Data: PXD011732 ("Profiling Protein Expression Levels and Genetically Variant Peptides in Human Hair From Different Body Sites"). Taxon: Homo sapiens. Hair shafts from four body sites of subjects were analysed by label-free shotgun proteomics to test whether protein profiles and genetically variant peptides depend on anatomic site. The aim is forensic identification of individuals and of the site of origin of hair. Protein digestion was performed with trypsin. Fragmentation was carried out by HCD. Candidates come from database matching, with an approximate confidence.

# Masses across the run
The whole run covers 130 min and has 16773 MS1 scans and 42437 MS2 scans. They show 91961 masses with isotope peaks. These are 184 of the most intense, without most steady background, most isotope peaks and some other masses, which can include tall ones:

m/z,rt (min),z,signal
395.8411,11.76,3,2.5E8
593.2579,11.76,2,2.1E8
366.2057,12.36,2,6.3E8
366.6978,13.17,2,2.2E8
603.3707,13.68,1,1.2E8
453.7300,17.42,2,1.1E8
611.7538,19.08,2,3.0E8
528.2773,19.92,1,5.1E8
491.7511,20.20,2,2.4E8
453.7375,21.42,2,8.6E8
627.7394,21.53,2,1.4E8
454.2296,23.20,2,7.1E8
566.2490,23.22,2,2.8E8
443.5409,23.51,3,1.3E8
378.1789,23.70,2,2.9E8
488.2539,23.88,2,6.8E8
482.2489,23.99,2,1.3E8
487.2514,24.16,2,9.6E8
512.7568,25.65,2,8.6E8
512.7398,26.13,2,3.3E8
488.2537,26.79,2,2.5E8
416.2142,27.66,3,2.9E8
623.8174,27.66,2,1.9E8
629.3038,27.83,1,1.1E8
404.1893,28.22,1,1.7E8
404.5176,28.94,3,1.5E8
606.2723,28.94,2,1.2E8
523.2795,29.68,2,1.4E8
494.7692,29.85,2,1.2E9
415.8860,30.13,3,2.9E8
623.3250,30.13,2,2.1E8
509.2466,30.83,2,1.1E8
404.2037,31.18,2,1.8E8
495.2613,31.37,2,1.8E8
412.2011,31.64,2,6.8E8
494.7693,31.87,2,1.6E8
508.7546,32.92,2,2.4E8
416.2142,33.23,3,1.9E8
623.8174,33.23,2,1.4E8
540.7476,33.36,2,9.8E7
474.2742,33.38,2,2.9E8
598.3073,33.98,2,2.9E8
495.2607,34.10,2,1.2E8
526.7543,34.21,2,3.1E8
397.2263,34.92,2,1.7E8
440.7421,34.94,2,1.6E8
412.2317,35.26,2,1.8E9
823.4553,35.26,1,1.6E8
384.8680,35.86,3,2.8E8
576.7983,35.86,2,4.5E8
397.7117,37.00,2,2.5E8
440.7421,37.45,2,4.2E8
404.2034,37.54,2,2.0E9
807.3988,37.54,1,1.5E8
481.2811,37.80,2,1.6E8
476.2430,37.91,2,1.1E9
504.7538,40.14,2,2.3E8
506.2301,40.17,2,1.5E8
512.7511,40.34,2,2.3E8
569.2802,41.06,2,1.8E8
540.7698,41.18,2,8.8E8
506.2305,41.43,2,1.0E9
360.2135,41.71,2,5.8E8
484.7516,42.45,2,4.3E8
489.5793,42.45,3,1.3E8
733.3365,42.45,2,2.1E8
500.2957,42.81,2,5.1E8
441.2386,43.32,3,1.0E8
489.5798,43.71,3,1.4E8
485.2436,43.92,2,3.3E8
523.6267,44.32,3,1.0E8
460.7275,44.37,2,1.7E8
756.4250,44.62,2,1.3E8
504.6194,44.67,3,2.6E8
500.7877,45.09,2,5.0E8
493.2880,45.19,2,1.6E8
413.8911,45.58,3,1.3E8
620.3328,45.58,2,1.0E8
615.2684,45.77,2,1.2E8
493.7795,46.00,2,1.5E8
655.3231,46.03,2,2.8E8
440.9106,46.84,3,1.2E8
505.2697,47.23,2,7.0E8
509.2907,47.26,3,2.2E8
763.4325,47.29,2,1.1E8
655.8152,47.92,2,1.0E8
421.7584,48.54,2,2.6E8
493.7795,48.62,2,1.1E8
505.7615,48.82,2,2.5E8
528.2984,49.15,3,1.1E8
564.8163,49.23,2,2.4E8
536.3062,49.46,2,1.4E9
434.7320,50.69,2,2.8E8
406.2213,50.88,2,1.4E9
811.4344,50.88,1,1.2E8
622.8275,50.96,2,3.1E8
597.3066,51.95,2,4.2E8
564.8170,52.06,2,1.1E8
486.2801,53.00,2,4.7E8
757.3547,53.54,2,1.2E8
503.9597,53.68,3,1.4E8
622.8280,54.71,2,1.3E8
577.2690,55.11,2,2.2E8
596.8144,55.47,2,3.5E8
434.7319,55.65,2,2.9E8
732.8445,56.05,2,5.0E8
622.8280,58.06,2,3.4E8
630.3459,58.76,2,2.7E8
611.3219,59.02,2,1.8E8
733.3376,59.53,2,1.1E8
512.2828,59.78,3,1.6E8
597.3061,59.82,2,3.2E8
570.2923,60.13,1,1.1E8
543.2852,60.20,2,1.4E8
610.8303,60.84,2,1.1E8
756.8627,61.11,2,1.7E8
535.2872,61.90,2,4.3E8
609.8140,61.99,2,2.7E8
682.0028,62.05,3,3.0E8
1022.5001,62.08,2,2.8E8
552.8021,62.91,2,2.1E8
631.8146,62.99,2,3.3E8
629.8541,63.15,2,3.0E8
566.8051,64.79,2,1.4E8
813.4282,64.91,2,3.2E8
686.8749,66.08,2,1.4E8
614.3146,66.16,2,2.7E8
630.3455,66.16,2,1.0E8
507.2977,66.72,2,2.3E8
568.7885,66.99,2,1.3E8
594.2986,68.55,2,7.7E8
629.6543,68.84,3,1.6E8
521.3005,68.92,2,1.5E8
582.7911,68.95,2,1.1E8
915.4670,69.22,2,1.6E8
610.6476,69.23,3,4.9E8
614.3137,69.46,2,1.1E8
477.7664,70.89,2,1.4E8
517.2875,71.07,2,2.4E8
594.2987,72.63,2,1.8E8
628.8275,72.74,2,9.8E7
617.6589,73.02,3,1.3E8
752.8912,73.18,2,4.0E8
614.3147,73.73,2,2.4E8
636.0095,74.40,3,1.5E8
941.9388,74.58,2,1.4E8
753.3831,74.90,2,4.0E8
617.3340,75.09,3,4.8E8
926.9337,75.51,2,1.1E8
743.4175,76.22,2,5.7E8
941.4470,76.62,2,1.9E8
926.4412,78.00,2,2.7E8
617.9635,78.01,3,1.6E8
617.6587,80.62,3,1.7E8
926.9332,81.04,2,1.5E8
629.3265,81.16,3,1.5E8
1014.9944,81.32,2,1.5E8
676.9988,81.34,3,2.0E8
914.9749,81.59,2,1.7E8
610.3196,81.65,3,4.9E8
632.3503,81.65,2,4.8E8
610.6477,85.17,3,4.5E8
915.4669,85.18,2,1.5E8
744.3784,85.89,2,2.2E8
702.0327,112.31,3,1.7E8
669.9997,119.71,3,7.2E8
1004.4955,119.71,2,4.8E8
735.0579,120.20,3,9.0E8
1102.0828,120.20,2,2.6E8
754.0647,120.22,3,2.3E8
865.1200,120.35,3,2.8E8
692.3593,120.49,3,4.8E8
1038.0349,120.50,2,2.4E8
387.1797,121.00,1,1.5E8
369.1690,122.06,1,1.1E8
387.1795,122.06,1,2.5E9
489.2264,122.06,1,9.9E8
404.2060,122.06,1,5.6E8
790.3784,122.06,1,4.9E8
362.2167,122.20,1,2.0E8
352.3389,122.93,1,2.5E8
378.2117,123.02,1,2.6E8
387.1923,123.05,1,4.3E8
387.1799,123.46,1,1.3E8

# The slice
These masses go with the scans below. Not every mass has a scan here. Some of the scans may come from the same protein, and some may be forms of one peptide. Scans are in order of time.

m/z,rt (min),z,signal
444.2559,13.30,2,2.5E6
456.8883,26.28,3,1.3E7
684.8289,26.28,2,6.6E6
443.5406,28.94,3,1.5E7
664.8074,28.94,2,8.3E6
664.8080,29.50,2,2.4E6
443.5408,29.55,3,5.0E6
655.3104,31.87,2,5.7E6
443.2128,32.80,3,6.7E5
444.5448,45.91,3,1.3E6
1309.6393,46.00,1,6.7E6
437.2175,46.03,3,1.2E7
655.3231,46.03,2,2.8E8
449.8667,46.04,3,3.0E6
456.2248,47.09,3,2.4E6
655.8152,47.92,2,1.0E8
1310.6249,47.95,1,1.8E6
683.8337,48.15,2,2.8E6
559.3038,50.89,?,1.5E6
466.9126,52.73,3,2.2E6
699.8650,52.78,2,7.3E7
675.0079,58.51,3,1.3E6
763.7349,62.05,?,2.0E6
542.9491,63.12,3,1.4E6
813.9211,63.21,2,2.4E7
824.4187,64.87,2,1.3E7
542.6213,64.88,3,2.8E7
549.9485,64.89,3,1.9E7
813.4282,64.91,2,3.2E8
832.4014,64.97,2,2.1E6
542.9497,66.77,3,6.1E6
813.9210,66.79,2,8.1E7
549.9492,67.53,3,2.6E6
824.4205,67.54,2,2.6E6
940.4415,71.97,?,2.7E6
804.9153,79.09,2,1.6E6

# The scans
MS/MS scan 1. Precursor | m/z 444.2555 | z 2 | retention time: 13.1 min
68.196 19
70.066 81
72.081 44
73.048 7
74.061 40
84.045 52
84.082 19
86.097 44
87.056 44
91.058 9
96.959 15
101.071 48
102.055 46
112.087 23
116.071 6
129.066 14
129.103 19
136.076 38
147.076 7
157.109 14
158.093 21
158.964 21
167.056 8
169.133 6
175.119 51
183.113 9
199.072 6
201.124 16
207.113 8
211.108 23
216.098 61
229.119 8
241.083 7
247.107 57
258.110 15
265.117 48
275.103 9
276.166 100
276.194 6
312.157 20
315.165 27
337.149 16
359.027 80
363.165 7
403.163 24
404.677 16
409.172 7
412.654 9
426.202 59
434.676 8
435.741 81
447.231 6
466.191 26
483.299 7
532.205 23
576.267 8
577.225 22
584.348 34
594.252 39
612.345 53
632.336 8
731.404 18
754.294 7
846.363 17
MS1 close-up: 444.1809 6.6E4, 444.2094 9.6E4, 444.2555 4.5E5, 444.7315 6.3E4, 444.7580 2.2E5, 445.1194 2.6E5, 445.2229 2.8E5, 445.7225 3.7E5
Shortlist:
1. RVLNETR | 0.98
Marked peaks:
mz,ion
72.081,Imm-V
74.061,Imm-T
84.045,Imm-E-H2O
86.097,Imm-L/I
87.056,Imm-N
102.055,Imm-E
112.087,Imm-R-NH3
157.109,y(1)-H2O
158.093,y(1)-NH3
175.119,y(1)
276.166,y(2)
435.741,precursor-NH3²⁺
483.299,b(4)
584.348,a(5)
612.345,b(5)
632.336,y(5)
731.404,y(6)

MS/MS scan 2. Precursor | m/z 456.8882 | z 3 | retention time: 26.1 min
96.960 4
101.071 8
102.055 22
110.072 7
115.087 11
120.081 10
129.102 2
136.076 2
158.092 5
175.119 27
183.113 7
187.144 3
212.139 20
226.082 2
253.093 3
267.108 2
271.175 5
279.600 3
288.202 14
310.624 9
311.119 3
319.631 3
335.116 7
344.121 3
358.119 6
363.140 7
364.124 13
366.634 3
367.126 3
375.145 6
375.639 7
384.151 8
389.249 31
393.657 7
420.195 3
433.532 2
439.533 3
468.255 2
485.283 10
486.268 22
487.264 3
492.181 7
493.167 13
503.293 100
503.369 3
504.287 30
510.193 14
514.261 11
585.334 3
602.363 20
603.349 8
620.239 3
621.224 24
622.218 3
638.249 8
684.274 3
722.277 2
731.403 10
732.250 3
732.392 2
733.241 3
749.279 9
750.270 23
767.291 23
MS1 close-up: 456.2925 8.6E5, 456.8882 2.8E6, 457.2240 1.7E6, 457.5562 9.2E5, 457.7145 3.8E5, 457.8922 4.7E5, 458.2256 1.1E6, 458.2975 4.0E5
Shortlist:
1. (ac)-SNHEQEVNTLR | 0.90
Marked peaks:
mz,ion
101.071,Imm-Q
102.055,a(1)
110.072,Imm-H
158.092,y(1)-NH3
175.119,y(1)
226.082,b(2)-H2O
267.108,int(HE)
271.175,y(2)-NH3
288.202,y(2)
310.624,b(5)-H2O²⁺
311.119,b(5)-NH3²⁺
319.631,b(5)²⁺
363.140,b(3)-H2O
364.124,b(3)-NH3
375.145,b(6)-H2O²⁺
375.639,b(6)-NH3²⁺
384.151,b(6)²⁺
389.249,y(3)
485.283,y(4)-H2O
486.268,y(4)-NH3
492.181,b(4)-H2O
493.167,b(4)-NH3
503.293,y(4)
510.193,b(4)
585.334,y(5)-NH3
602.363,y(5)
620.239,b(5)-H2O
621.224,b(5)-NH3
638.249,b(5)
731.403,y(6)
749.279,b(6)-H2O
750.270,b(6)-NH3
767.291,b(6)

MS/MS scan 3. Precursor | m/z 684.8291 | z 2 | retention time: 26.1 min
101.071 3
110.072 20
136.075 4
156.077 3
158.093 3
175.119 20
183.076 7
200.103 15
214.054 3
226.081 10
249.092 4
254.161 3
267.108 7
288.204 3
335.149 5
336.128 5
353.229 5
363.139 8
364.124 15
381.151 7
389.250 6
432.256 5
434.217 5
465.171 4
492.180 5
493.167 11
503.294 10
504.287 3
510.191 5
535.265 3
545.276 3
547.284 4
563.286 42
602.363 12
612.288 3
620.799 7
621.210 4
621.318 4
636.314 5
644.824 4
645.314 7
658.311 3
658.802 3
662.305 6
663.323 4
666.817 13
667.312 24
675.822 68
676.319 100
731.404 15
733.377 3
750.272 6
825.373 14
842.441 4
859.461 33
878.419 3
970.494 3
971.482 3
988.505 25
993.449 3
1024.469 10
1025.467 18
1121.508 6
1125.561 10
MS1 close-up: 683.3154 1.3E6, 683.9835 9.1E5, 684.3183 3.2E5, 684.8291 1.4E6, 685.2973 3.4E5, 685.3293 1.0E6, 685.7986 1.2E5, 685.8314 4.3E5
The same neutral mass as scan 2, in a different charge state and at about the same time. The peaks in common include scan 2's b(4), y(1), y(2), y(3), y(4), y(5) and y(6).
Shortlist:
1. (ac)-SNHEQEVNTLR | 0.85
Marked peaks:
mz,ion
101.071,Imm-Q
110.072,Imm-H
158.093,y(1)-NH3
175.119,y(1)
226.081,b(2)-H2O
267.108,int(HE)
288.204,y(2)
363.139,b(3)-H2O
364.124,b(3)-NH3
381.151,b(3)
389.250,y(3)
492.180,b(4)-H2O
493.167,b(4)-NH3
503.294,y(4)
510.191,b(4)
563.286,y(9)²⁺
602.363,y(5)
675.822,precursor-H2O²⁺
676.319,precursor-NH3²⁺
731.404,y(6)
750.272,b(6)-NH3
842.441,y(7)-NH3
859.461,y(7)
970.494,y(8)-H2O
971.482,y(8)-NH3
988.505,y(8)
1125.561,y(9)

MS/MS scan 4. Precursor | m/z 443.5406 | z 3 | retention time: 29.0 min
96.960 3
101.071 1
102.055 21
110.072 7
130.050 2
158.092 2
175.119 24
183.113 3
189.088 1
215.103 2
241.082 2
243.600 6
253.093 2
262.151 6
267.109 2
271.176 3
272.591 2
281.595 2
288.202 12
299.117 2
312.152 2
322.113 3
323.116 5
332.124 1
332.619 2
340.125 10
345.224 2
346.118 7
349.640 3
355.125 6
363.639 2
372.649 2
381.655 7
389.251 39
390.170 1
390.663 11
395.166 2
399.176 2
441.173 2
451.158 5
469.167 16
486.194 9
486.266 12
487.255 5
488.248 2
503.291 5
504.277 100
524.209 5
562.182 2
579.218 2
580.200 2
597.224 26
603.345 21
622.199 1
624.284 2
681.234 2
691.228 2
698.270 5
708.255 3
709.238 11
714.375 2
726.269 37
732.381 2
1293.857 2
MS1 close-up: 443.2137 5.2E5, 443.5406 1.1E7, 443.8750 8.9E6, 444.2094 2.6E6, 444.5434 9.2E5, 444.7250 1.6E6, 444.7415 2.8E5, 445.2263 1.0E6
Relative to scan 2, this peptide measures about 40.04 Da lighter. Recurring here: scan 2's y(1), y(2) and y(3).
Shortlist:
1. SN(deam)HEQEVN(deam)TLR | 0.98
Marked peaks:
mz,ion
101.071,Imm-Q
102.055,Imm-E
110.072,Imm-H
158.092,y(1)-NH3
175.119,y(1)
215.103,int(VN(deam))
253.093,int(N(deam)H)
267.109,int(HE)
271.176,y(2)-NH3
288.202,y(2)
299.117,b(5)²⁺
322.113,b(3)-H2O
340.125,b(3)
355.125,b(6)-NH3²⁺
363.639,b(6)²⁺
389.251,y(3)
395.166,int(HEQ)
441.173,a(4)
451.158,b(4)-H2O
469.167,b(4)
486.266,y(4)-H2O
487.255,y(4)-NH3
504.277,y(4)
524.209,int(HEQE)
579.218,b(5)-H2O
580.200,b(5)-NH3
597.224,b(5)
603.345,y(5)
698.270,a(6)
708.255,b(6)-H2O
709.238,b(6)-NH3
714.375,y(6)-H2O
726.269,b(6)
732.381,y(6)

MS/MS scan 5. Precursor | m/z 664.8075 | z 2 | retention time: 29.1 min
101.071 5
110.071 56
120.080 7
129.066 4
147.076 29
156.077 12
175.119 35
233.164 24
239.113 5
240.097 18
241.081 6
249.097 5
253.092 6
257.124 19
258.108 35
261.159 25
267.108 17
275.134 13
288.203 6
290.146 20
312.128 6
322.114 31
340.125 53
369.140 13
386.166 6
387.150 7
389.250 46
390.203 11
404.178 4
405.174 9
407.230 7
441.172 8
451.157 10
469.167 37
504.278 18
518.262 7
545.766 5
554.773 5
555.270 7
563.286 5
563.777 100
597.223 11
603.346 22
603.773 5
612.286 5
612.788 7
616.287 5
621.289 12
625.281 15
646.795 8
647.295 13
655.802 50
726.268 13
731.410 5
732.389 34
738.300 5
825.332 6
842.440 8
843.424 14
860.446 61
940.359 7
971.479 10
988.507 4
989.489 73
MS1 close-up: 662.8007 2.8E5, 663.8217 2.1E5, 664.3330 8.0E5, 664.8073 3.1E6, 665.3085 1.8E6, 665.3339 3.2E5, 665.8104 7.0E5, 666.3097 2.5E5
Same neutral mass as scan 4, in a different charge state and at about the same time. Recurring here: scan 4's b(5), b(6), y(1), y(2), y(3), y(4), y(5) and y(6).
Shortlist:
1. SN(deam)HEQEVN(deam)TLR | 0.99
Marked peaks:
mz,ion
101.071,Imm-Q
110.071,Imm-H
175.119,y(1)
239.113,int(HE-CO)
240.097,int(EQ-H2O)
249.097,int(HE-H2O)
253.092,int(N(deam)H)
258.108,int(EQ)
267.108,int(HE)
288.203,y(2)
312.128,a(3)
322.114,b(3)-H2O
340.125,b(3)
369.140,int(EQE-H2O)
387.150,int(EQE)
389.250,y(3)
441.172,a(4)
451.157,b(4)-H2O
469.167,b(4)
504.278,y(4)
554.773,y(9)-H2O²⁺
555.270,y(9)-NH3²⁺
563.777,y(9)²⁺
597.223,b(5)
603.346,y(5)
612.286,y(10)-H2O²⁺
612.788,y(10)-H2O²⁺+i
621.289,y(10)²⁺
655.802,precursor-H2O²⁺
726.268,b(6)
732.389,y(6)
825.332,b(7)
842.440,y(7)-H2O
843.424,y(7)-NH3
860.446,y(7)
940.359,b(8)
971.479,y(8)-H2O
989.489,y(8)

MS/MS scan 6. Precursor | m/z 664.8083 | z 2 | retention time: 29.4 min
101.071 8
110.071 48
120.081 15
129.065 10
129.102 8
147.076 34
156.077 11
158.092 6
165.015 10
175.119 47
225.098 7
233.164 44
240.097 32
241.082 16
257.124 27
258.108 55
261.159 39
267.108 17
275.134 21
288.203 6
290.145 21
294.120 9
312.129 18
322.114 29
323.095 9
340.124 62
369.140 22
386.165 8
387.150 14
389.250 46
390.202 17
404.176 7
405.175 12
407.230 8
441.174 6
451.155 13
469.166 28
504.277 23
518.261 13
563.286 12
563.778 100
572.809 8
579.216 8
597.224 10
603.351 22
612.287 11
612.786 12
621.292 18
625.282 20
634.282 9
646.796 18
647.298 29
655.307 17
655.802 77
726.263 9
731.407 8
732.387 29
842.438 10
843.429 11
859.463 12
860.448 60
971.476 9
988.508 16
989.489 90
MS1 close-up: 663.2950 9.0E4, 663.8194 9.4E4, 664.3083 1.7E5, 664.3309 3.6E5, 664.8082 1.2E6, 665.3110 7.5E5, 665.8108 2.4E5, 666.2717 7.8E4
Same precursor as scan 5 and at about the same time. The peaks in common include scan 5's y(3), y(4), y(5), y(6), y(7), y(8), y(9)²⁺ and y(10)²⁺.
Shortlist:
1. SN(deam)HEQEVN(deam)TLR | 0.99
Marked peaks:
mz,ion
101.071,Imm-Q
110.071,Imm-H
158.092,y(1)-NH3
175.119,y(1)
240.097,int(EQ-H2O)
258.108,int(EQ)
267.108,int(HE)
288.203,y(2)
312.129,a(3)
322.114,b(3)-H2O
323.095,b(3)-NH3
340.124,b(3)
369.140,int(EQE-H2O)
387.150,int(EQE)
389.250,y(3)
441.174,a(4)
451.155,b(4)-H2O
469.166,b(4)
504.277,y(4)
563.778,y(9)²⁺
579.216,b(5)-H2O
597.224,b(5)
603.351,y(5)
612.287,y(10)-H2O²⁺
612.786,y(10)-H2O²⁺+i
621.292,y(10)²⁺
655.802,precursor-H2O²⁺
726.263,b(6)
732.387,y(6)
842.438,y(7)-H2O
860.448,y(7)
971.476,y(8)-H2O
989.489,y(8)

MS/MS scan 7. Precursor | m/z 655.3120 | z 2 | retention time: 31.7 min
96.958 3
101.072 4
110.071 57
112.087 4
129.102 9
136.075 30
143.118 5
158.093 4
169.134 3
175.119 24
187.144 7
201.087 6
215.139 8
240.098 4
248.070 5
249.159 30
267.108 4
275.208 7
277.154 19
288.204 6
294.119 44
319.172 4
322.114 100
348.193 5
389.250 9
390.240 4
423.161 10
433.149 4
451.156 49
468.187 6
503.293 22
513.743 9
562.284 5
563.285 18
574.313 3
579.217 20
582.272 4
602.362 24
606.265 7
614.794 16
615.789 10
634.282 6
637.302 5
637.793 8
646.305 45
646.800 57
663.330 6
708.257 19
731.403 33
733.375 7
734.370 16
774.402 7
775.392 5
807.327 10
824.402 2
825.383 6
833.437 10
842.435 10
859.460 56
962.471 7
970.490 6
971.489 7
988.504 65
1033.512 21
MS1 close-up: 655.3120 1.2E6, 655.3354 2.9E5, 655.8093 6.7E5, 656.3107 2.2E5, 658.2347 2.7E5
Relative to scan 4, the neutral mass is about 18.99 Da lighter. Shared peaks include scan 4's y(1), y(2) and y(3).
Shortlist:
1. SN(-nh3)HEQEVNTLR | 0.75
Marked peaks:
mz,ion
101.072,Imm-Q
110.071,Imm-H
112.087,Imm-R-NH3
158.093,y(1)-NH3
175.119,y(1)
187.144,int(TL-CO)
215.139,int(TL)
267.108,int(HE)
288.204,y(2)
294.119,a(3)
322.114,b(3)
389.250,y(3)
423.161,a(4)
433.149,b(4)-H2O
451.156,b(4)
503.293,y(4)
563.285,y(9)²⁺
579.217,b(5)
602.362,y(5)
646.305,precursor-H2O²⁺
646.800,precursor-NH3²⁺
708.257,b(6)
731.403,y(6)
807.327,b(7)
842.435,y(7)-NH3
859.460,y(7)
970.490,y(8)-H2O
971.489,y(8)-H2O+i
988.504,y(8)

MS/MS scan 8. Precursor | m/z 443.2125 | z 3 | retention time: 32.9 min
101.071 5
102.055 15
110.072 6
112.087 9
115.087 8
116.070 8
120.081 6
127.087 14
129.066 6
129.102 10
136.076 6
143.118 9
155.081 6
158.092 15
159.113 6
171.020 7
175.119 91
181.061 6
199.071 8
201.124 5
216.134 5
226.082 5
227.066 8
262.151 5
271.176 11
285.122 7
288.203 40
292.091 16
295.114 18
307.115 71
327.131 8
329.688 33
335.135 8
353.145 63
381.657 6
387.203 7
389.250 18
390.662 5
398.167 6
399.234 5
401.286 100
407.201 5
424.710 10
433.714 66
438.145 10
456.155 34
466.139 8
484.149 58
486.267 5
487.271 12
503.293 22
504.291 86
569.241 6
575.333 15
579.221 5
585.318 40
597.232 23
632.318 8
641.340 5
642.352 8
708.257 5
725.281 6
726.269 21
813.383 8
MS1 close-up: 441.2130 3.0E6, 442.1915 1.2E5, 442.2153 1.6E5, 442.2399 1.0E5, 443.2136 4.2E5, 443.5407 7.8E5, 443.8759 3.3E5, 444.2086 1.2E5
Shortlist:
1. SNHEEEVNTLR | 0.90
Marked peaks:
mz,ion
102.055,Imm-E
110.072,Imm-H
112.087,Imm-R-NH3
158.092,y(1)-NH3
175.119,y(1)
226.082,b(4)-NH3²⁺
271.176,y(2)-NH3
288.203,y(2)
389.250,y(3)
486.267,y(4)-NH3
503.293,y(4)
579.221,b(5)-H2O
708.257,b(6)-H2O
726.269,b(6)

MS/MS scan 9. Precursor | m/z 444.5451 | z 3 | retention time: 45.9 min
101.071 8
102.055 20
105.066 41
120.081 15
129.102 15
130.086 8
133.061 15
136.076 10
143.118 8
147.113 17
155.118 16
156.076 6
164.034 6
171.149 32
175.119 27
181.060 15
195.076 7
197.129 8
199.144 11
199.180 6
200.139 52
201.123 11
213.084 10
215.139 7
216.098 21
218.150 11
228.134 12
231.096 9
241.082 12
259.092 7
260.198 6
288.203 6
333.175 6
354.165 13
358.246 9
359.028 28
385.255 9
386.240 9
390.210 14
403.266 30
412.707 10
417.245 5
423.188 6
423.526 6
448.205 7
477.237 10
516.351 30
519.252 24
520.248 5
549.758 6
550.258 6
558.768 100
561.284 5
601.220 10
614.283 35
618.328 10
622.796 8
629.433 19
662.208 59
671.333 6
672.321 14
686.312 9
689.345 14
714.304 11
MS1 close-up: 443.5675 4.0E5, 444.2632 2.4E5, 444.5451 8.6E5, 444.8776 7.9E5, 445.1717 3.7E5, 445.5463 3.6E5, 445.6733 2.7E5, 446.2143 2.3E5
Shortlist:
1. SQYEALVETNR, carrying a sodium ion in place of a proton (+21.982 Da) at an undetermined site | 0.90
Marked peaks:
mz,ion
101.071,Imm-Q
102.055,Imm-E
136.076,Imm-Y
175.119,y(1)
216.098,b(2)
390.210,y(3)
477.237,y(8)²⁺
519.252,y(4)
549.758,y(9)-H2O²⁺
550.258,y(9)-NH3²⁺
558.768,y(9)²⁺
601.220,b(5)
614.283,y(10)-NH3²⁺
622.796,y(10)²⁺
686.312,a(6)
714.304,b(6)

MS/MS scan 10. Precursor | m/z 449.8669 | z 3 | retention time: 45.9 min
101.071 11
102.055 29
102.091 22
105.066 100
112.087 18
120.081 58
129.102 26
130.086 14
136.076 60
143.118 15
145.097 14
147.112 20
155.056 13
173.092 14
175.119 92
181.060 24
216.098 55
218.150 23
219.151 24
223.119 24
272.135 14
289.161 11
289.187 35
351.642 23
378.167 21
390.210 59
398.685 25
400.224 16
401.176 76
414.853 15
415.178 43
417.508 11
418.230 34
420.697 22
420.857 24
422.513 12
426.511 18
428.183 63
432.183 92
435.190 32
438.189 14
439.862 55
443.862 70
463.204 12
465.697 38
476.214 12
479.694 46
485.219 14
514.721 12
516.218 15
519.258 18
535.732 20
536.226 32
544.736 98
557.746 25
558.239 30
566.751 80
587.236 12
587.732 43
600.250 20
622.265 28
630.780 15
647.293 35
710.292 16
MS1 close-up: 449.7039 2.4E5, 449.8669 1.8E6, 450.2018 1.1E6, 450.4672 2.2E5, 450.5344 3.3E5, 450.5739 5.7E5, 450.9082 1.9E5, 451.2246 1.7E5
Compared with scan 9, this peptide measures about 15.97 Da heavier. The peaks in common include scan 9's b(2), y(1) and y(3). Shifted by that mass, divided by the ion's charge: that scan's y(8)²⁺ to 485.219, y(9)²⁺ to 566.751, y(10)²⁺ to 630.780.
Shortlist:
1. SQYEALVETNR, carrying a calcium ion in place of two protons (+37.947 Da) at an undetermined site | 0.90
Marked peaks:
mz,ion
101.071,Imm-Q
102.055,Imm-E
112.087,Imm-R-NH3
136.076,Imm-Y
175.119,y(1)
216.098,b(2)
272.135,y(2)-NH3
289.161,y(2)
378.167,y(9)³⁺
390.210,y(3)
420.857,y(10)³⁺
443.862,precursor-H2O³⁺
476.214,y(8)-H2O²⁺
485.219,y(8)²⁺
557.746,y(9)-H2O²⁺
558.239,y(9)-NH3²⁺
566.751,y(9)²⁺
622.265,y(10)-NH3²⁺
630.780,y(10)²⁺

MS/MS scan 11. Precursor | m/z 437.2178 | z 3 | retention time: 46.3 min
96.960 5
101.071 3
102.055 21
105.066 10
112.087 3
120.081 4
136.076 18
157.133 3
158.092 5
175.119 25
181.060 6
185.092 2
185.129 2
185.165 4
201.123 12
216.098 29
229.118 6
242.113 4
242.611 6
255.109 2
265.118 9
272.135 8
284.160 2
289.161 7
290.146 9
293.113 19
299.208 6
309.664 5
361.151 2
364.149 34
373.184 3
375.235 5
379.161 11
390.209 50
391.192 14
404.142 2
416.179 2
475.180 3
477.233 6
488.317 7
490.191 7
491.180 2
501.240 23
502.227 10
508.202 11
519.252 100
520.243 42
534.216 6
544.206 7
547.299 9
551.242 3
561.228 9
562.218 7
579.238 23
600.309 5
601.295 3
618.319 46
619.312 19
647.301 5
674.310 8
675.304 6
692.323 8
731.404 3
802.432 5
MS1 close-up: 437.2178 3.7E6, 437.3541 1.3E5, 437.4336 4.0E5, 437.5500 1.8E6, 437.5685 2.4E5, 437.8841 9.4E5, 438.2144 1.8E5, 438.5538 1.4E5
Against scan 9, this peptide measures about 21.98 Da lighter. Recurring here: that scan's b(2), y(1), y(3) and y(4). Moved by the same mass: that scan's b(5) to 579.238, b(6) to 692.323.
Shortlist:
1. SQYEALVETNR | 0.98
Marked peaks:
mz,ion
101.071,Imm-Q
102.055,Imm-E
112.087,Imm-R-NH3
136.076,Imm-Y
157.133,int(AL-CO)
158.092,y(1)-NH3
175.119,y(1)
185.129,int(AL)
201.123,int(VE-CO)
216.098,b(2)
229.118,int(VE)
265.118,int(YE-CO)
272.135,y(2)-NH3
289.161,y(2)
293.113,int(YE)
309.664,y(5)²⁺
361.151,b(3)-H2O
364.149,int(YEA)
373.184,y(3)-NH3
379.161,b(3)
390.209,y(3)
477.233,int(YEAL)
490.191,b(4)-H2O
491.180,b(4)-NH3
501.240,y(4)-H2O
502.227,y(4)-NH3
508.202,b(4)
519.252,y(4)
551.242,a(5)
561.228,b(5)-H2O
562.218,b(5)-NH3
579.238,b(5)
600.309,y(5)-H2O
601.295,y(5)-NH3
618.319,y(5)
674.310,b(6)-H2O
675.304,b(6)-NH3
692.323,b(6)
731.404,y(6)

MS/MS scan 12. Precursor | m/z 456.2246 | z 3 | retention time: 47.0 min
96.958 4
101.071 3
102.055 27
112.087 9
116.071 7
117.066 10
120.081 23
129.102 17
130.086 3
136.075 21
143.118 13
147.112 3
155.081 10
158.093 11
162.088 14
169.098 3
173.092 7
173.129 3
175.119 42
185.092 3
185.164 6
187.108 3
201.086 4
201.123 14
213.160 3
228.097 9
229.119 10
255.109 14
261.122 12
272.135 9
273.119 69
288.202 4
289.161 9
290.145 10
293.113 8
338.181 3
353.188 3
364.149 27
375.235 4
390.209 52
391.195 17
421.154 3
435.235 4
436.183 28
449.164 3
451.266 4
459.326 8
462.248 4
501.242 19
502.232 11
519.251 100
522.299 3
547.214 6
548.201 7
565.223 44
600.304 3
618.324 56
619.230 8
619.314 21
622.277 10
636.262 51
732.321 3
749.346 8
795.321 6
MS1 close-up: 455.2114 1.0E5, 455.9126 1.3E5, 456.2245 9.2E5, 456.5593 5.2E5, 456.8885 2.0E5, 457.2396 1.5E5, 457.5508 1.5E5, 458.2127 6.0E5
Relative to scan 11, the neutral mass is about 57.02 Da heavier. Shared peaks include scan 11's y(1), y(2), y(3), y(4) and y(5). Shifted by that mass: scan 11's b(2) to 273.119, b(3) to 436.183, b(4) to 565.223, b(5) to 636.262, b(6) to 749.346.
Shortlist:
1. (cam)-SQYEALVETNR | 0.75
Marked peaks:
mz,ion
101.071,Imm-Q
102.055,Imm-E
112.087,Imm-R-NH3
117.066,a(1)
136.075,Imm-Y
158.093,y(1)-NH3
173.092,int(EA-CO)
175.119,y(1)
185.164,int(LV-CO)
201.086,int(EA)
201.123,int(VE-CO)
213.160,int(LV)
229.119,int(VE)
255.109,b(2)-H2O
272.135,y(2)-NH3
273.119,b(2)
289.161,y(2)
293.113,int(YE)
364.149,int(YEA)
390.209,y(3)
436.183,b(3)
501.242,y(4)-H2O
519.251,y(4)
547.214,b(4)-H2O
548.201,b(4)-NH3
565.223,b(4)
600.304,y(5)-H2O
618.324,y(5)
619.230,b(5)-NH3
636.262,b(5)
732.321,b(6)-NH3
749.346,b(6)

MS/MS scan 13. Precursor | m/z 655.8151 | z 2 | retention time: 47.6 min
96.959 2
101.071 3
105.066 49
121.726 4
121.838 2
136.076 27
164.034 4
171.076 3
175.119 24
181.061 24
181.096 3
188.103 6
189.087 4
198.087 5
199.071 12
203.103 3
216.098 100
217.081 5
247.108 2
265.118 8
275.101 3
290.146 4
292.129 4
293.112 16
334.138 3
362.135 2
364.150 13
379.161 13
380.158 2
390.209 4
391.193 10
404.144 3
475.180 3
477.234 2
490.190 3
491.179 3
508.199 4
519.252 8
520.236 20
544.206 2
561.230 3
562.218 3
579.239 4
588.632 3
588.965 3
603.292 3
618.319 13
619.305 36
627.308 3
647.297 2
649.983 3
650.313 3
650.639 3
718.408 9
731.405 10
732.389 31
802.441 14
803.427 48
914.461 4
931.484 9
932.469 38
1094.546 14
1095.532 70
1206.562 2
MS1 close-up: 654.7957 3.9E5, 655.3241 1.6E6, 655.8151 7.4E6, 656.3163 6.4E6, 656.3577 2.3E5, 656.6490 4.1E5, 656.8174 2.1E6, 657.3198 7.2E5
Against scan 11, this peptide measures about 0.98 Da heavier. The peaks in common include that scan's b(2), b(3), b(4), b(5) and y(1). Shifted by that mass: that scan's y(2) to 290.146, y(3) to 391.193, y(4) to 520.236, y(5) to 619.305, y(6) to 732.389.
Shortlist:
1. SQYEALVETN(deam)R | 0.99
Marked peaks:
mz,ion
101.071,Imm-Q
136.076,Imm-Y
175.119,y(1)
188.103,a(2)
189.087,int(TN(deam)-CO)
198.087,b(2)-H2O
199.071,b(2)-NH3
216.098,b(2)
217.081,int(TN(deam))
265.118,int(YE-CO)
275.101,int(YE-H2O)
290.146,y(2)
292.129,int(QY)
293.112,int(YE)
362.135,b(3)-NH3
364.150,int(YEA)
379.161,b(3)
391.193,y(3)
477.234,int(YEAL)
490.190,b(4)-H2O
491.179,b(4)-NH3
508.199,b(4)
520.236,y(4)
561.230,b(5)-H2O
562.218,b(5)-NH3
579.239,b(5)
603.292,y(10)-H2O²⁺
619.305,y(5)
647.297,precursor-NH3²⁺
732.389,y(6)
803.427,y(7)
914.461,y(8)-H2O
932.469,y(8)
1095.532,y(9)
1206.562,y(10)-NH3

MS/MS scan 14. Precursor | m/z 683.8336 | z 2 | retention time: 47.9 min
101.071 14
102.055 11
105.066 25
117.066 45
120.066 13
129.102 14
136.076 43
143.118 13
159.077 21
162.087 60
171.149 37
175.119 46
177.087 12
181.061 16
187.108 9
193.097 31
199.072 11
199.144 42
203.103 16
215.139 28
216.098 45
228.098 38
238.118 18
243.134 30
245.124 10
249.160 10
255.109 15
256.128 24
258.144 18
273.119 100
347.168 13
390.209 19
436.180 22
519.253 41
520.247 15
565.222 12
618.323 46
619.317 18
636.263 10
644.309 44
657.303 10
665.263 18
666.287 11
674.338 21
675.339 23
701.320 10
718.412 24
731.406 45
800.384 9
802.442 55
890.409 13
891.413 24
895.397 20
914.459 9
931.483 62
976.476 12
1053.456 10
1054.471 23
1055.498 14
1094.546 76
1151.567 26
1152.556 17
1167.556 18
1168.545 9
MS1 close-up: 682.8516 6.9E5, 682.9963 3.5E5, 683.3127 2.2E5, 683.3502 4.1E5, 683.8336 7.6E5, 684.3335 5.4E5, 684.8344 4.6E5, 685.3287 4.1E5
Compared with scan 11, this peptide measures about 57.02 Da heavier. Recurring here: that scan's y(1), y(3), y(4), y(5) and y(6). Shifted by that mass: that scan's b(2) to 273.119, b(3) to 436.180, b(4) to 565.222, b(5) to 636.263.
Shortlist:
1. (cam)-SQYEALVETNR | 0.75
Marked peaks:
mz,ion
101.071,Imm-Q
102.055,Imm-E
117.066,a(1)
136.076,Imm-Y
175.119,y(1)
216.098,int(TN)
245.124,a(2)
255.109,b(2)-H2O
273.119,b(2)
390.209,y(3)
436.180,b(3)
519.253,y(4)
565.222,b(4)
618.323,y(5)
636.263,b(5)
731.406,y(6)
802.442,y(7)
914.459,y(8)-NH3
931.483,y(8)
1094.546,y(9)

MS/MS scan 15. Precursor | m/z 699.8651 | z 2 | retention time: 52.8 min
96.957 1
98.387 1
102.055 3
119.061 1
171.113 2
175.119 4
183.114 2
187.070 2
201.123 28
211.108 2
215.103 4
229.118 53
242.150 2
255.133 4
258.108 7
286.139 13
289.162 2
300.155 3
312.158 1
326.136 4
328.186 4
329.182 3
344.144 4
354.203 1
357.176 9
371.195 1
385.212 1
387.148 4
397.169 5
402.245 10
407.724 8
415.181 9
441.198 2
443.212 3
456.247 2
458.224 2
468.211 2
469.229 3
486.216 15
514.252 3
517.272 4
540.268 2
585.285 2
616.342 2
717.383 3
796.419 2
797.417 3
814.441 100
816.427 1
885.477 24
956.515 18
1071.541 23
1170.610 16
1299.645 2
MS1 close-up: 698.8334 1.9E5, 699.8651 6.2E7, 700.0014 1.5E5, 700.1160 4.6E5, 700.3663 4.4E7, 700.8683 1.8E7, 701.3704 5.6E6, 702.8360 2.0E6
Shortlist:
1. VEVDAAPTVDLNR | 0.99
Marked peaks:
mz,ion
102.055,Imm-E
175.119,y(1)
187.070,int(DA)
201.123,a(2)
211.108,b(2)-H2O
215.103,int(VD)
229.118,b(2)
258.108,int(DAA)
286.139,int(VDA)
289.162,y(2)
326.136,int(EVD-H2O)
328.186,b(3)
344.144,int(EVD)
357.176,int(VDAA)
402.245,y(3)
407.724,y(7)²⁺
415.181,int(EVDA)
443.212,b(4)
514.252,b(5)
517.272,y(4)
585.285,b(6)
616.342,y(5)
717.383,y(6)
797.417,y(7)-NH3
814.441,y(7)
885.477,y(8)
956.515,y(9)
1071.541,y(10)
1170.610,y(11)
1299.645,y(12)

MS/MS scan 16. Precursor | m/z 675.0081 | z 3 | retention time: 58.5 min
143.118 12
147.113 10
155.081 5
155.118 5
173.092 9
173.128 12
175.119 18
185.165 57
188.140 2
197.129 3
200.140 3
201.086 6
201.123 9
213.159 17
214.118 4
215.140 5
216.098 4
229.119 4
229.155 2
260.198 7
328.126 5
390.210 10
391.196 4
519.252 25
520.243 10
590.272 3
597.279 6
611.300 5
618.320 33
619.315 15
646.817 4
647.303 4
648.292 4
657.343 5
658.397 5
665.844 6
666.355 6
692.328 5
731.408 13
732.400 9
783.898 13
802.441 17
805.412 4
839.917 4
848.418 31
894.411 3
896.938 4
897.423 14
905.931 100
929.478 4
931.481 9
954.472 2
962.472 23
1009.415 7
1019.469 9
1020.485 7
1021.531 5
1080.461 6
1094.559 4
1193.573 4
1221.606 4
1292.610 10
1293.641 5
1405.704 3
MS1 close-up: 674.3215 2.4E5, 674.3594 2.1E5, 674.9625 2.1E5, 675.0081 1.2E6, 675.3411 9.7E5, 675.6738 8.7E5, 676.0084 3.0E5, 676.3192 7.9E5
Compared with scan 11, this peptide measures about 713.37 Da heavier. Recurring here: scan 11's y(1), y(3), y(4), y(5) and y(6). Shifted by that mass: that scan's b(2) to 929.478 (b(8) here), b(5) to 1292.610 (b(11) here), b(6) to 1405.704 (b(12) here).
Shortlist:
1. VLN(deam)ETRSQYEALVETNR | 0.99
Marked peaks:
mz,ion
173.092,int(EA-CO)
175.119,y(1)
185.165,a(2)
201.086,int(EA)
201.123,int(LN(deam)-CO)
213.159,b(2)
216.098,int(SQ)
229.119,int(LN(deam))
390.210,y(3)
519.252,y(4)
618.320,y(5)
646.817,b(11)²⁺
731.408,y(6)
783.898,y(13)²⁺
802.441,y(7)
848.418,y(14)²⁺
897.423,y(15)-NH3²⁺
905.931,y(15)²⁺
929.478,b(8)
931.481,y(8)
962.472,y(16)²⁺
1094.559,y(9)
1292.610,b(11)
1405.704,b(12)

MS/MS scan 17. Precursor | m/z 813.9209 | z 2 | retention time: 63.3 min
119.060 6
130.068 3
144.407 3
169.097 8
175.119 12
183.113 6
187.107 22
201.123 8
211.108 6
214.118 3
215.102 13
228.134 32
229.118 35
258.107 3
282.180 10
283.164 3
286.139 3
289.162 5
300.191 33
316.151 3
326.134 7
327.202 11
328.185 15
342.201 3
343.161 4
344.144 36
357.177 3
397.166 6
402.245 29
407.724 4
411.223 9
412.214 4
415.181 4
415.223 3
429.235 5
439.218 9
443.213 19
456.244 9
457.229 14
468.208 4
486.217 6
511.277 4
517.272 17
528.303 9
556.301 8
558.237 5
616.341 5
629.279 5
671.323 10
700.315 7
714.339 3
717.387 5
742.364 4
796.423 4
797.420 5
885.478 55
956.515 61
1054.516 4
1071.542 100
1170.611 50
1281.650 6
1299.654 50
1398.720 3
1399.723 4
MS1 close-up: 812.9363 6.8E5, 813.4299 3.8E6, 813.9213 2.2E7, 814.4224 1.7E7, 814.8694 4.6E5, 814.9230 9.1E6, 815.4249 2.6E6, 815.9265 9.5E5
Compared with scan 15, the neutral mass is about 228.11 Da heavier. Recurring here: that scan's y(5), y(6), y(7)²⁺, y(8), y(9), y(10), y(11) and y(12). Moved by the same mass: scan 15's b(2) to 457.229 (b(4) here), b(3) to 556.301 (b(5) here), b(4) to 671.323 (b(6) here), b(5) to 742.364 (b(7) here).
Shortlist:
1. LN(deam)VEVDAAPTVDLNR | 0.95
Marked peaks:
mz,ion
169.097,int(AP)
175.119,y(1)
187.107,int(N(deam)V-CO)
201.123,a(2)
211.108,b(2)-H2O
215.102,int(N(deam)V)
228.134,int(LN)
229.118,b(2)
258.107,int(DAA)
286.139,int(VDA)
289.162,y(2)
300.191,a(3)
316.151,int(TVD)
326.134,int(N(deam)VE-H2O)
328.185,b(3)
343.161,int(DLN)
344.144,int(N(deam)VE)
357.177,int(VDAA)
402.245,y(3)
407.724,y(7)²⁺
415.181,int(EVDA)
429.235,a(4)
439.218,b(4)-H2O
443.213,int(N(deam)VEV)
457.229,b(4)
517.272,y(4)
528.303,a(5)
556.301,b(5)
616.341,y(5)
671.323,b(6)
717.387,y(6)
742.364,b(7)
796.423,y(7)-H2O
797.420,y(7)-NH3
885.478,y(8)
956.515,y(9)
1054.516,y(10)-NH3
1071.542,y(10)
1170.611,y(11)
1281.650,y(12)-H2O
1299.654,y(12)
1398.720,y(13)
1399.723,y(13)+i

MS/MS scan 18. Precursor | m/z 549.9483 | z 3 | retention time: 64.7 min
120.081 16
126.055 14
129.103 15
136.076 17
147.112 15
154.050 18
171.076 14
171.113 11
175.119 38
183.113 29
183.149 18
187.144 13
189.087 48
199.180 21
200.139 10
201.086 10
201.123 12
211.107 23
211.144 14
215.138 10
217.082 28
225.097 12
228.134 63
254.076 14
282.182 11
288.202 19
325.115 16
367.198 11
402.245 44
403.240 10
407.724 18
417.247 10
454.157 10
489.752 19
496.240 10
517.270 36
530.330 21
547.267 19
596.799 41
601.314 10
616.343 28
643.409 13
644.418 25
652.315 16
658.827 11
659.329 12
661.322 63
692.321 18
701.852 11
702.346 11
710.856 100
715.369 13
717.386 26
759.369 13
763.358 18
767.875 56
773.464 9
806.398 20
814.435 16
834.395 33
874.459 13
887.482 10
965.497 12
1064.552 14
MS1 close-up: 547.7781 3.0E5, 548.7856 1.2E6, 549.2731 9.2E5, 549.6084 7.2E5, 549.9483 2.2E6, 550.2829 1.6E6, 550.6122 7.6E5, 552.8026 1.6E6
Compared with scan 17, the neutral mass is about 21.00 Da heavier. The peaks in common include scan 17's y(1), y(3), y(4), y(5), y(6) and y(7)²⁺. Moved by the same mass: scan 17's b(6) to 692.321, b(7) to 763.358.
Shortlist:
1. LNVEVDAAPTVDLNR plus a sodium ion in place of a proton (+21.982 Da), site not determined | 0.90
Marked peaks:
mz,ion
175.119,y(1)
183.113,int(TV-H2O)
200.139,a(2)
201.123,int(TV)
211.107,b(2)-NH3
228.134,b(2)
402.245,y(3)
407.724,y(7)²⁺
517.270,y(4)
547.267,y(10)²⁺
596.799,y(11)²⁺
616.343,y(5)
652.315,y(12)-H2O²⁺
661.322,y(12)²⁺
692.321,b(6)
701.852,y(13)-H2O²⁺
702.346,y(13)-NH3²⁺
710.856,y(13)²⁺
717.386,y(6)
759.369,y(14)-NH3²⁺
763.358,b(7)
767.875,y(14)²⁺
806.398,a(8)
814.435,y(7)
834.395,b(8)

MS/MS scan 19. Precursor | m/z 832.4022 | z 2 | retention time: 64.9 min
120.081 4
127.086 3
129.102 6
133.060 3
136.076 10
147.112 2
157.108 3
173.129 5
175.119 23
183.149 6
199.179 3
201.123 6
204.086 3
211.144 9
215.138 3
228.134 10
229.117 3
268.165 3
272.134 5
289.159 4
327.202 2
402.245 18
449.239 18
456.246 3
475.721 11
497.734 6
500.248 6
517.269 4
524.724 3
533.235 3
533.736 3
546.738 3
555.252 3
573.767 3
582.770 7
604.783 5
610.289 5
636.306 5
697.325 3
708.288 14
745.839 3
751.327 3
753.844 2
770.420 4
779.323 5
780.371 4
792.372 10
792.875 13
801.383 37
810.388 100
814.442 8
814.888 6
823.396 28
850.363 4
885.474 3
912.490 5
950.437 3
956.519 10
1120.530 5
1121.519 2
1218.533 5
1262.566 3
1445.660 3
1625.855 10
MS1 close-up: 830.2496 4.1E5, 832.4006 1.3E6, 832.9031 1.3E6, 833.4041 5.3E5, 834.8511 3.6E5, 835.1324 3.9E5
Relative to scan 18, the neutral mass is about 15.97 Da heavier. The peaks in common include scan 18's b(2), y(1), y(3), y(4) and y(7). Shifted by that mass, divided by the ion's charge: that scan's b(6) to 708.288, b(7) to 779.323, b(8) to 850.363, y(10)²⁺ to 555.252, y(11)²⁺ to 604.783.
Shortlist:
1. LNVEVDAAPTVDLNR + a calcium ion in place of two protons (+37.947 Da) (site open) | 0.90
Marked peaks:
mz,ion
157.108,y(1)-H2O
175.119,y(1)
228.134,b(2)
272.134,y(2)-NH3
289.159,y(2)
327.202,b(3)
402.245,y(3)
456.246,b(4)
500.248,y(4)-NH3
517.269,y(4)
546.738,y(10)-NH3²⁺
555.252,y(10)²⁺
604.783,y(11)²⁺
708.288,b(6)
751.327,a(7)
779.323,b(7)
814.442,y(7)
823.396,precursor-H2O²⁺
850.363,b(8)
885.474,y(8)
956.519,y(9)
1262.566,b(12)

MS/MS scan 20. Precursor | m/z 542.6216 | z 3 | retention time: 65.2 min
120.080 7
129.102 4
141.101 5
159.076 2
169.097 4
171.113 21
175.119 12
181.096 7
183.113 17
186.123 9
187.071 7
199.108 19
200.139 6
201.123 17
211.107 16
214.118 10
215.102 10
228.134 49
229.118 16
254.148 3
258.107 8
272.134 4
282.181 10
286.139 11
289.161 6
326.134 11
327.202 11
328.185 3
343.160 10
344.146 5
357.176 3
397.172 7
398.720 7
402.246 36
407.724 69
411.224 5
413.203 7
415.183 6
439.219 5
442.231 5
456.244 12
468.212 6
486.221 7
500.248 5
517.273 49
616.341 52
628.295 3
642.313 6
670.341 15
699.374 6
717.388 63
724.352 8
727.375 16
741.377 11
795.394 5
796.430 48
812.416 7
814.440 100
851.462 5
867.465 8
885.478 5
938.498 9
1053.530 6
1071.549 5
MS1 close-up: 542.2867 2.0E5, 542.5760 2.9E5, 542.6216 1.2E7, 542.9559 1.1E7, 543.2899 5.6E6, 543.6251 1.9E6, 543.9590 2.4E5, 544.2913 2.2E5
Relative to scan 17, this peptide measures about 0.98 Da lighter. Recurring here: scan 17's y(2), y(3), y(4), y(5), y(6), y(7)²⁺, y(8) and y(10). Moved by the same mass: scan 17's b(2) to 228.134, b(3) to 327.202, b(4) to 456.244, b(6) to 670.341, b(7) to 741.377.
Shortlist:
1. LNVEVDAAPTVDLNR | 0.99
Marked peaks:
mz,ion
141.101,int(AP-CO)
159.076,int(DA-CO)
169.097,int(AP)
171.113,int(PT-CO)
175.119,y(1)
181.096,int(PT-H2O)
183.113,int(TV-H2O)
186.123,int(NV-CO)
187.071,int(DA)
199.108,int(PT)
200.139,a(2)
201.123,int(TV)
211.107,b(2)-NH3
214.118,int(NV)
215.102,int(VD)
228.134,b(2)
229.118,int(VE)
258.107,int(DAA)
272.134,y(2)-NH3
286.139,int(VDA)
289.161,y(2)
326.134,int(EVD-H2O)
327.202,b(3)
328.185,int(VEV)
343.160,int(NVE)
344.146,int(EVD)
357.176,int(VDAA)
398.720,y(7)-H2O²⁺
402.246,y(3)
407.724,y(7)²⁺
413.203,int(PTVD)
415.183,int(EVDA)
439.219,b(4)-NH3
442.231,int(NVEV)
456.244,b(4)
500.248,y(4)-NH3
517.273,y(4)
616.341,y(5)
670.341,b(6)
699.374,y(6)-H2O
717.388,y(6)
724.352,b(7)-NH3
741.377,b(7)
795.394,b(8)-NH3
796.430,y(7)-H2O
812.416,b(8)
814.440,y(7)
867.465,y(8)-H2O
885.478,y(8)
938.498,y(9)-H2O
1053.530,y(10)-H2O
1071.549,y(10)

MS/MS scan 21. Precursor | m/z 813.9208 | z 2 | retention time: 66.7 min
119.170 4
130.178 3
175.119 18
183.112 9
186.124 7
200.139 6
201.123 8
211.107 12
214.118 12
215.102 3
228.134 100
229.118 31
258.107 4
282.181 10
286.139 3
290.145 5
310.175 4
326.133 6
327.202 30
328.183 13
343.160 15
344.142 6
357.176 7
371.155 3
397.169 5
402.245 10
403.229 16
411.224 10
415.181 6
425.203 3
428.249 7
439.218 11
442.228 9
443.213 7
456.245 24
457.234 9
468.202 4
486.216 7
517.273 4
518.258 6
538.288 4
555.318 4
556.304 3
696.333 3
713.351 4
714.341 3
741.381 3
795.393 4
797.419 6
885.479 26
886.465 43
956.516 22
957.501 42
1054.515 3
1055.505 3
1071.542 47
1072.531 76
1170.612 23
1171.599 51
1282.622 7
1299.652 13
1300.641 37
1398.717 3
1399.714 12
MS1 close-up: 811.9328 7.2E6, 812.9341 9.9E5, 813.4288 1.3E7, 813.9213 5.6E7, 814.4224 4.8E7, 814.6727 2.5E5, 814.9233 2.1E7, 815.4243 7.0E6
Against scan 20, this peptide measures about 0.98 Da heavier. Recurring here: scan 20's b(2), b(3), b(4), b(7) and y(1). Shifted by that mass: that scan's y(2) to 290.145, y(3) to 403.229, y(4) to 518.258, y(8) to 886.465, y(10) to 1072.531.
Shortlist:
1. LNVEVDAAPTVDLN(deam)R | 0.99
Marked peaks:
mz,ion
175.119,y(1)
183.112,int(TV-H2O)
186.124,int(NV-CO)
200.139,a(2)
201.123,int(TV)
211.107,b(2)-NH3
214.118,int(NV)
215.102,int(VD)
228.134,b(2)
229.118,int(VE)
258.107,int(DAA)
286.139,int(VDA)
290.145,y(2)
310.175,b(3)-NH3
327.202,b(3)
343.160,int(NVE)
357.176,int(VDAA)
403.229,y(3)
415.181,int(EVDA)
428.249,a(4)
439.218,b(4)-NH3
442.228,int(NVEV)
443.213,int(VEVD)
456.245,b(4)
518.258,y(4)
538.288,b(5)-NH3
555.318,b(5)
741.381,b(7)
795.393,b(8)-NH3
797.419,y(7)-H2O
886.465,y(8)
957.501,y(9)
1054.515,y(10)-H2O
1055.505,y(10)-NH3
1072.531,y(10)
1171.599,y(11)
1282.622,y(12)-H2O
1300.641,y(12)
1399.714,y(13)

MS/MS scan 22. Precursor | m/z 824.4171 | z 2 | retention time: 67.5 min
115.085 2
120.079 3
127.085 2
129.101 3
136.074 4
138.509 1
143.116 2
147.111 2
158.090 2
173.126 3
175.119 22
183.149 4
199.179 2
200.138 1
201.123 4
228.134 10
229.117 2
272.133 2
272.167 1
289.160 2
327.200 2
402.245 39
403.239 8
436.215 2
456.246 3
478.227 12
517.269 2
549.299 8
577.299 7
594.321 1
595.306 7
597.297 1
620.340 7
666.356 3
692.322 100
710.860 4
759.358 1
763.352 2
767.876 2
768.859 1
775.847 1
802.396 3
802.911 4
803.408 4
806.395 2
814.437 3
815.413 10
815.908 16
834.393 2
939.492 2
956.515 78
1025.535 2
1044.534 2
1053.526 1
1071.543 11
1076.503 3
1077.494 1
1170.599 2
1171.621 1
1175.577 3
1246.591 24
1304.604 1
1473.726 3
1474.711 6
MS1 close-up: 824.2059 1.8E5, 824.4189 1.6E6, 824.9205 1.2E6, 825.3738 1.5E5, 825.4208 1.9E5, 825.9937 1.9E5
Same neutral mass as scan 18, in a different charge state, but 3 min later. A modification may sit on another residue here, which would move the fragments between the two sites. Shared peaks include that scan's b(7), b(8), y(1), y(3), y(4), y(7), y(13)²⁺ and y(14)²⁺.
Shortlist:
1. LNVEVDAAPTVDLNR, carrying a sodium ion in place of a proton (+21.982 Da) at an undetermined site | 0.90
Marked peaks:
mz,ion
158.090,y(1)-NH3
173.126,int(TV-CO)
175.119,y(1)
200.138,a(2)
201.123,int(TV)
228.134,b(2)
229.117,int(DL)
272.133,y(2)-NH3
289.160,y(2)
327.200,b(3)
402.245,y(3)
478.227,b(4)
517.269,y(4)
549.299,a(5)
577.299,b(5)
692.322,b(6)
710.860,y(13)²⁺
759.358,y(14)-NH3²⁺
763.352,b(7)
767.876,y(14)²⁺
806.395,a(8)
814.437,y(7)
815.413,precursor-H2O²⁺
815.908,precursor-NH3²⁺
834.393,b(8)
939.492,y(9)-NH3
956.515,y(9)
1053.526,y(10)-H2O
1071.543,y(10)
1170.599,y(11)
1246.591,b(12)
1304.604,y(12)-NH3
1473.726,b(14)

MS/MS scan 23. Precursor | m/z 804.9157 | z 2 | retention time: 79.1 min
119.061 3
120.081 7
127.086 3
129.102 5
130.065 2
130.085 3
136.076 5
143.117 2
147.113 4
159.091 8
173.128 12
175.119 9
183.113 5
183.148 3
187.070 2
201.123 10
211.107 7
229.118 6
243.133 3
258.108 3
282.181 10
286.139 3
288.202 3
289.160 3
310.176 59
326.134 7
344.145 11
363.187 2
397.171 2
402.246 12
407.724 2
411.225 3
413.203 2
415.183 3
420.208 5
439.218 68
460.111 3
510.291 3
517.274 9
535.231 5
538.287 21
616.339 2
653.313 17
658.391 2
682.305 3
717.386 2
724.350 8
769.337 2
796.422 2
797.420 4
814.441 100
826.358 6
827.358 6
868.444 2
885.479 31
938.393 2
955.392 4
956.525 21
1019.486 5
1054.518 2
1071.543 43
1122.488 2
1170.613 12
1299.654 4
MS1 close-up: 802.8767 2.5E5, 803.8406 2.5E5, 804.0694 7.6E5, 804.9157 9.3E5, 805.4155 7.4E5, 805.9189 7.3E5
Against scan 20, the neutral mass is about 17.03 Da lighter. The peaks in common include that scan's y(3), y(4), y(5), y(6), y(7), y(7)²⁺, y(8) and y(10). Moved by the same mass: scan 20's b(2) to 211.107, b(3) to 310.176, b(4) to 439.218, b(6) to 653.313, b(7) to 724.350.
Shortlist:
1. LN(-nh3)VEVDAAPTVDLNR | 0.75
Marked peaks:
mz,ion
173.128,int(TV-CO)
175.119,y(1)
183.113,a(2)
187.070,int(DA)
201.123,int(TV)
211.107,b(2)
229.118,int(VE)
258.108,int(DAA)
282.181,a(3)
286.139,int(VDA)
289.160,y(2)
310.176,b(3)
326.134,int(N(-nh3)VE)
344.145,int(EVD)
402.246,y(3)
407.724,y(7)²⁺
411.225,a(4)
413.203,int(PTVD)
415.183,int(EVDA)
439.218,b(4)
510.291,a(5)
517.274,y(4)
538.287,b(5)
616.339,y(5)
653.313,b(6)
717.386,y(6)
724.350,b(7)
797.420,y(7)-NH3
814.441,y(7)
868.444,y(8)-NH3
885.479,y(8)
1054.518,y(10)-NH3
1071.543,y(10)
1170.613,y(11)
1299.654,y(12)

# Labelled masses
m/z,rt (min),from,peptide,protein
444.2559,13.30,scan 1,RVLNETR,KRT31 (or a close relative)
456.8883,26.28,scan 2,(ac)-SNHEQEVNTLR,KRT31 (or a close relative)
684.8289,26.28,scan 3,(ac)-SNHEQEVNTLR,KRT31 (or a close relative)
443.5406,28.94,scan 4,SN(deam)HEQEVN(deam)TLR,KRT31 (or a close relative)
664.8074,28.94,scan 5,SN(deam)HEQEVN(deam)TLR,KRT31 (or a close relative)
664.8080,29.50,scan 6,SN(deam)HEQEVN(deam)TLR,KRT31 (or a close relative)
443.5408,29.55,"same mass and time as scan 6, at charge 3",SN(deam)HEQEVN(deam)TLR,KRT31 (or a close relative)
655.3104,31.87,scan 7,SN(-nh3)HEQEVNTLR (uncertain),"KRT31 (or a close relative), if the peptide is right"
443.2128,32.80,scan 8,SNHEEEVNTLR,-
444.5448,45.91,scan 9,"SQYEALVETNR and a sodium ion in place of a proton (+21.982 Da), position not fixed by the fragments",KRT31 (or a close relative)
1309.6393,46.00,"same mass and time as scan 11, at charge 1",SQYEALVETNR,KRT31 (or a close relative)
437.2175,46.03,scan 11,SQYEALVETNR,KRT31 (or a close relative)
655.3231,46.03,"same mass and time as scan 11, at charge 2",SQYEALVETNR,KRT31 (or a close relative)
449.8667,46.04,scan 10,SQYEALVETNR with a calcium ion in place of two protons (+37.947 Da); the site is not settled,KRT31 (or a close relative)
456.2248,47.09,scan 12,(cam)-SQYEALVETNR (uncertain),"KRT31 (or a close relative), if the peptide is right"
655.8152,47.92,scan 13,SQYEALVETN(deam)R,KRT31 (or a close relative)
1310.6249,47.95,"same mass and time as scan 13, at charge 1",SQYEALVETN(deam)R,KRT31 (or a close relative)
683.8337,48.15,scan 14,(cam)-SQYEALVETNR (uncertain),"KRT31 (or a close relative), if the peptide is right"
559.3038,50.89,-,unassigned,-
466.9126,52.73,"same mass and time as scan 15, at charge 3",VEVDAAPTVDLNR,KRT31 (or a close relative)
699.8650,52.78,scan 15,VEVDAAPTVDLNR,KRT31 (or a close relative)
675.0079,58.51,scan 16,VLN(deam)ETRSQYEALVETNR,KRT31 (or a close relative)
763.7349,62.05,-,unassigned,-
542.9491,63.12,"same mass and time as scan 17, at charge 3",LN(deam)VEVDAAPTVDLNR,KRT31 (or a close relative)
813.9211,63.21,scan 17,LN(deam)VEVDAAPTVDLNR,KRT31 (or a close relative)
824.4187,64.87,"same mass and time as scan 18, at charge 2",LNVEVDAAPTVDLNR with a sodium ion in place of a proton (+21.982 Da); the site is not settled,KRT31 (or a close relative)
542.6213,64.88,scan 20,LNVEVDAAPTVDLNR,KRT31 (or a close relative)
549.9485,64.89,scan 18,"LNVEVDAAPTVDLNR, carrying a sodium ion in place of a proton (+21.982 Da) at an undetermined site",KRT31 (or a close relative)
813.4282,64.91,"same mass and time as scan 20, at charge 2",LNVEVDAAPTVDLNR,KRT31 (or a close relative)
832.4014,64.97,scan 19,LNVEVDAAPTVDLNR + a calcium ion in place of two protons (+37.947 Da) (site open),KRT31 (or a close relative)
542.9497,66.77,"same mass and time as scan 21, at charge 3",LNVEVDAAPTVDLN(deam)R,KRT31 (or a close relative)
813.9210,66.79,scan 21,LNVEVDAAPTVDLN(deam)R,KRT31 (or a close relative)
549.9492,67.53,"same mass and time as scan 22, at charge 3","LNVEVDAAPTVDLNR, carrying a sodium ion in place of a proton (+21.982 Da) at an undetermined site",KRT31 (or a close relative)
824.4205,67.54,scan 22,"LNVEVDAAPTVDLNR, carrying a sodium ion in place of a proton (+21.982 Da) at an undetermined site",KRT31 (or a close relative)
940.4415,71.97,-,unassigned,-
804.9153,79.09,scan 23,LN(-nh3)VEVDAAPTVDLNR (uncertain),"KRT31 (or a close relative), if the peptide is right"

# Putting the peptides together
- Scans 1, 2, 3, 4, 5, 6, 9, 10, 11, 13, 15, 16, 17, 18, 19, 20, 21 and 22: 6 peptides of Keratin, type I cuticular Ha1 (KRT31, Q15323). These scans cover residues 192-202 and 209-240 of its 416 residues. 2 of the peptides could also come from a close relative. Scans 7, 12, 14 and 23 may belong here too.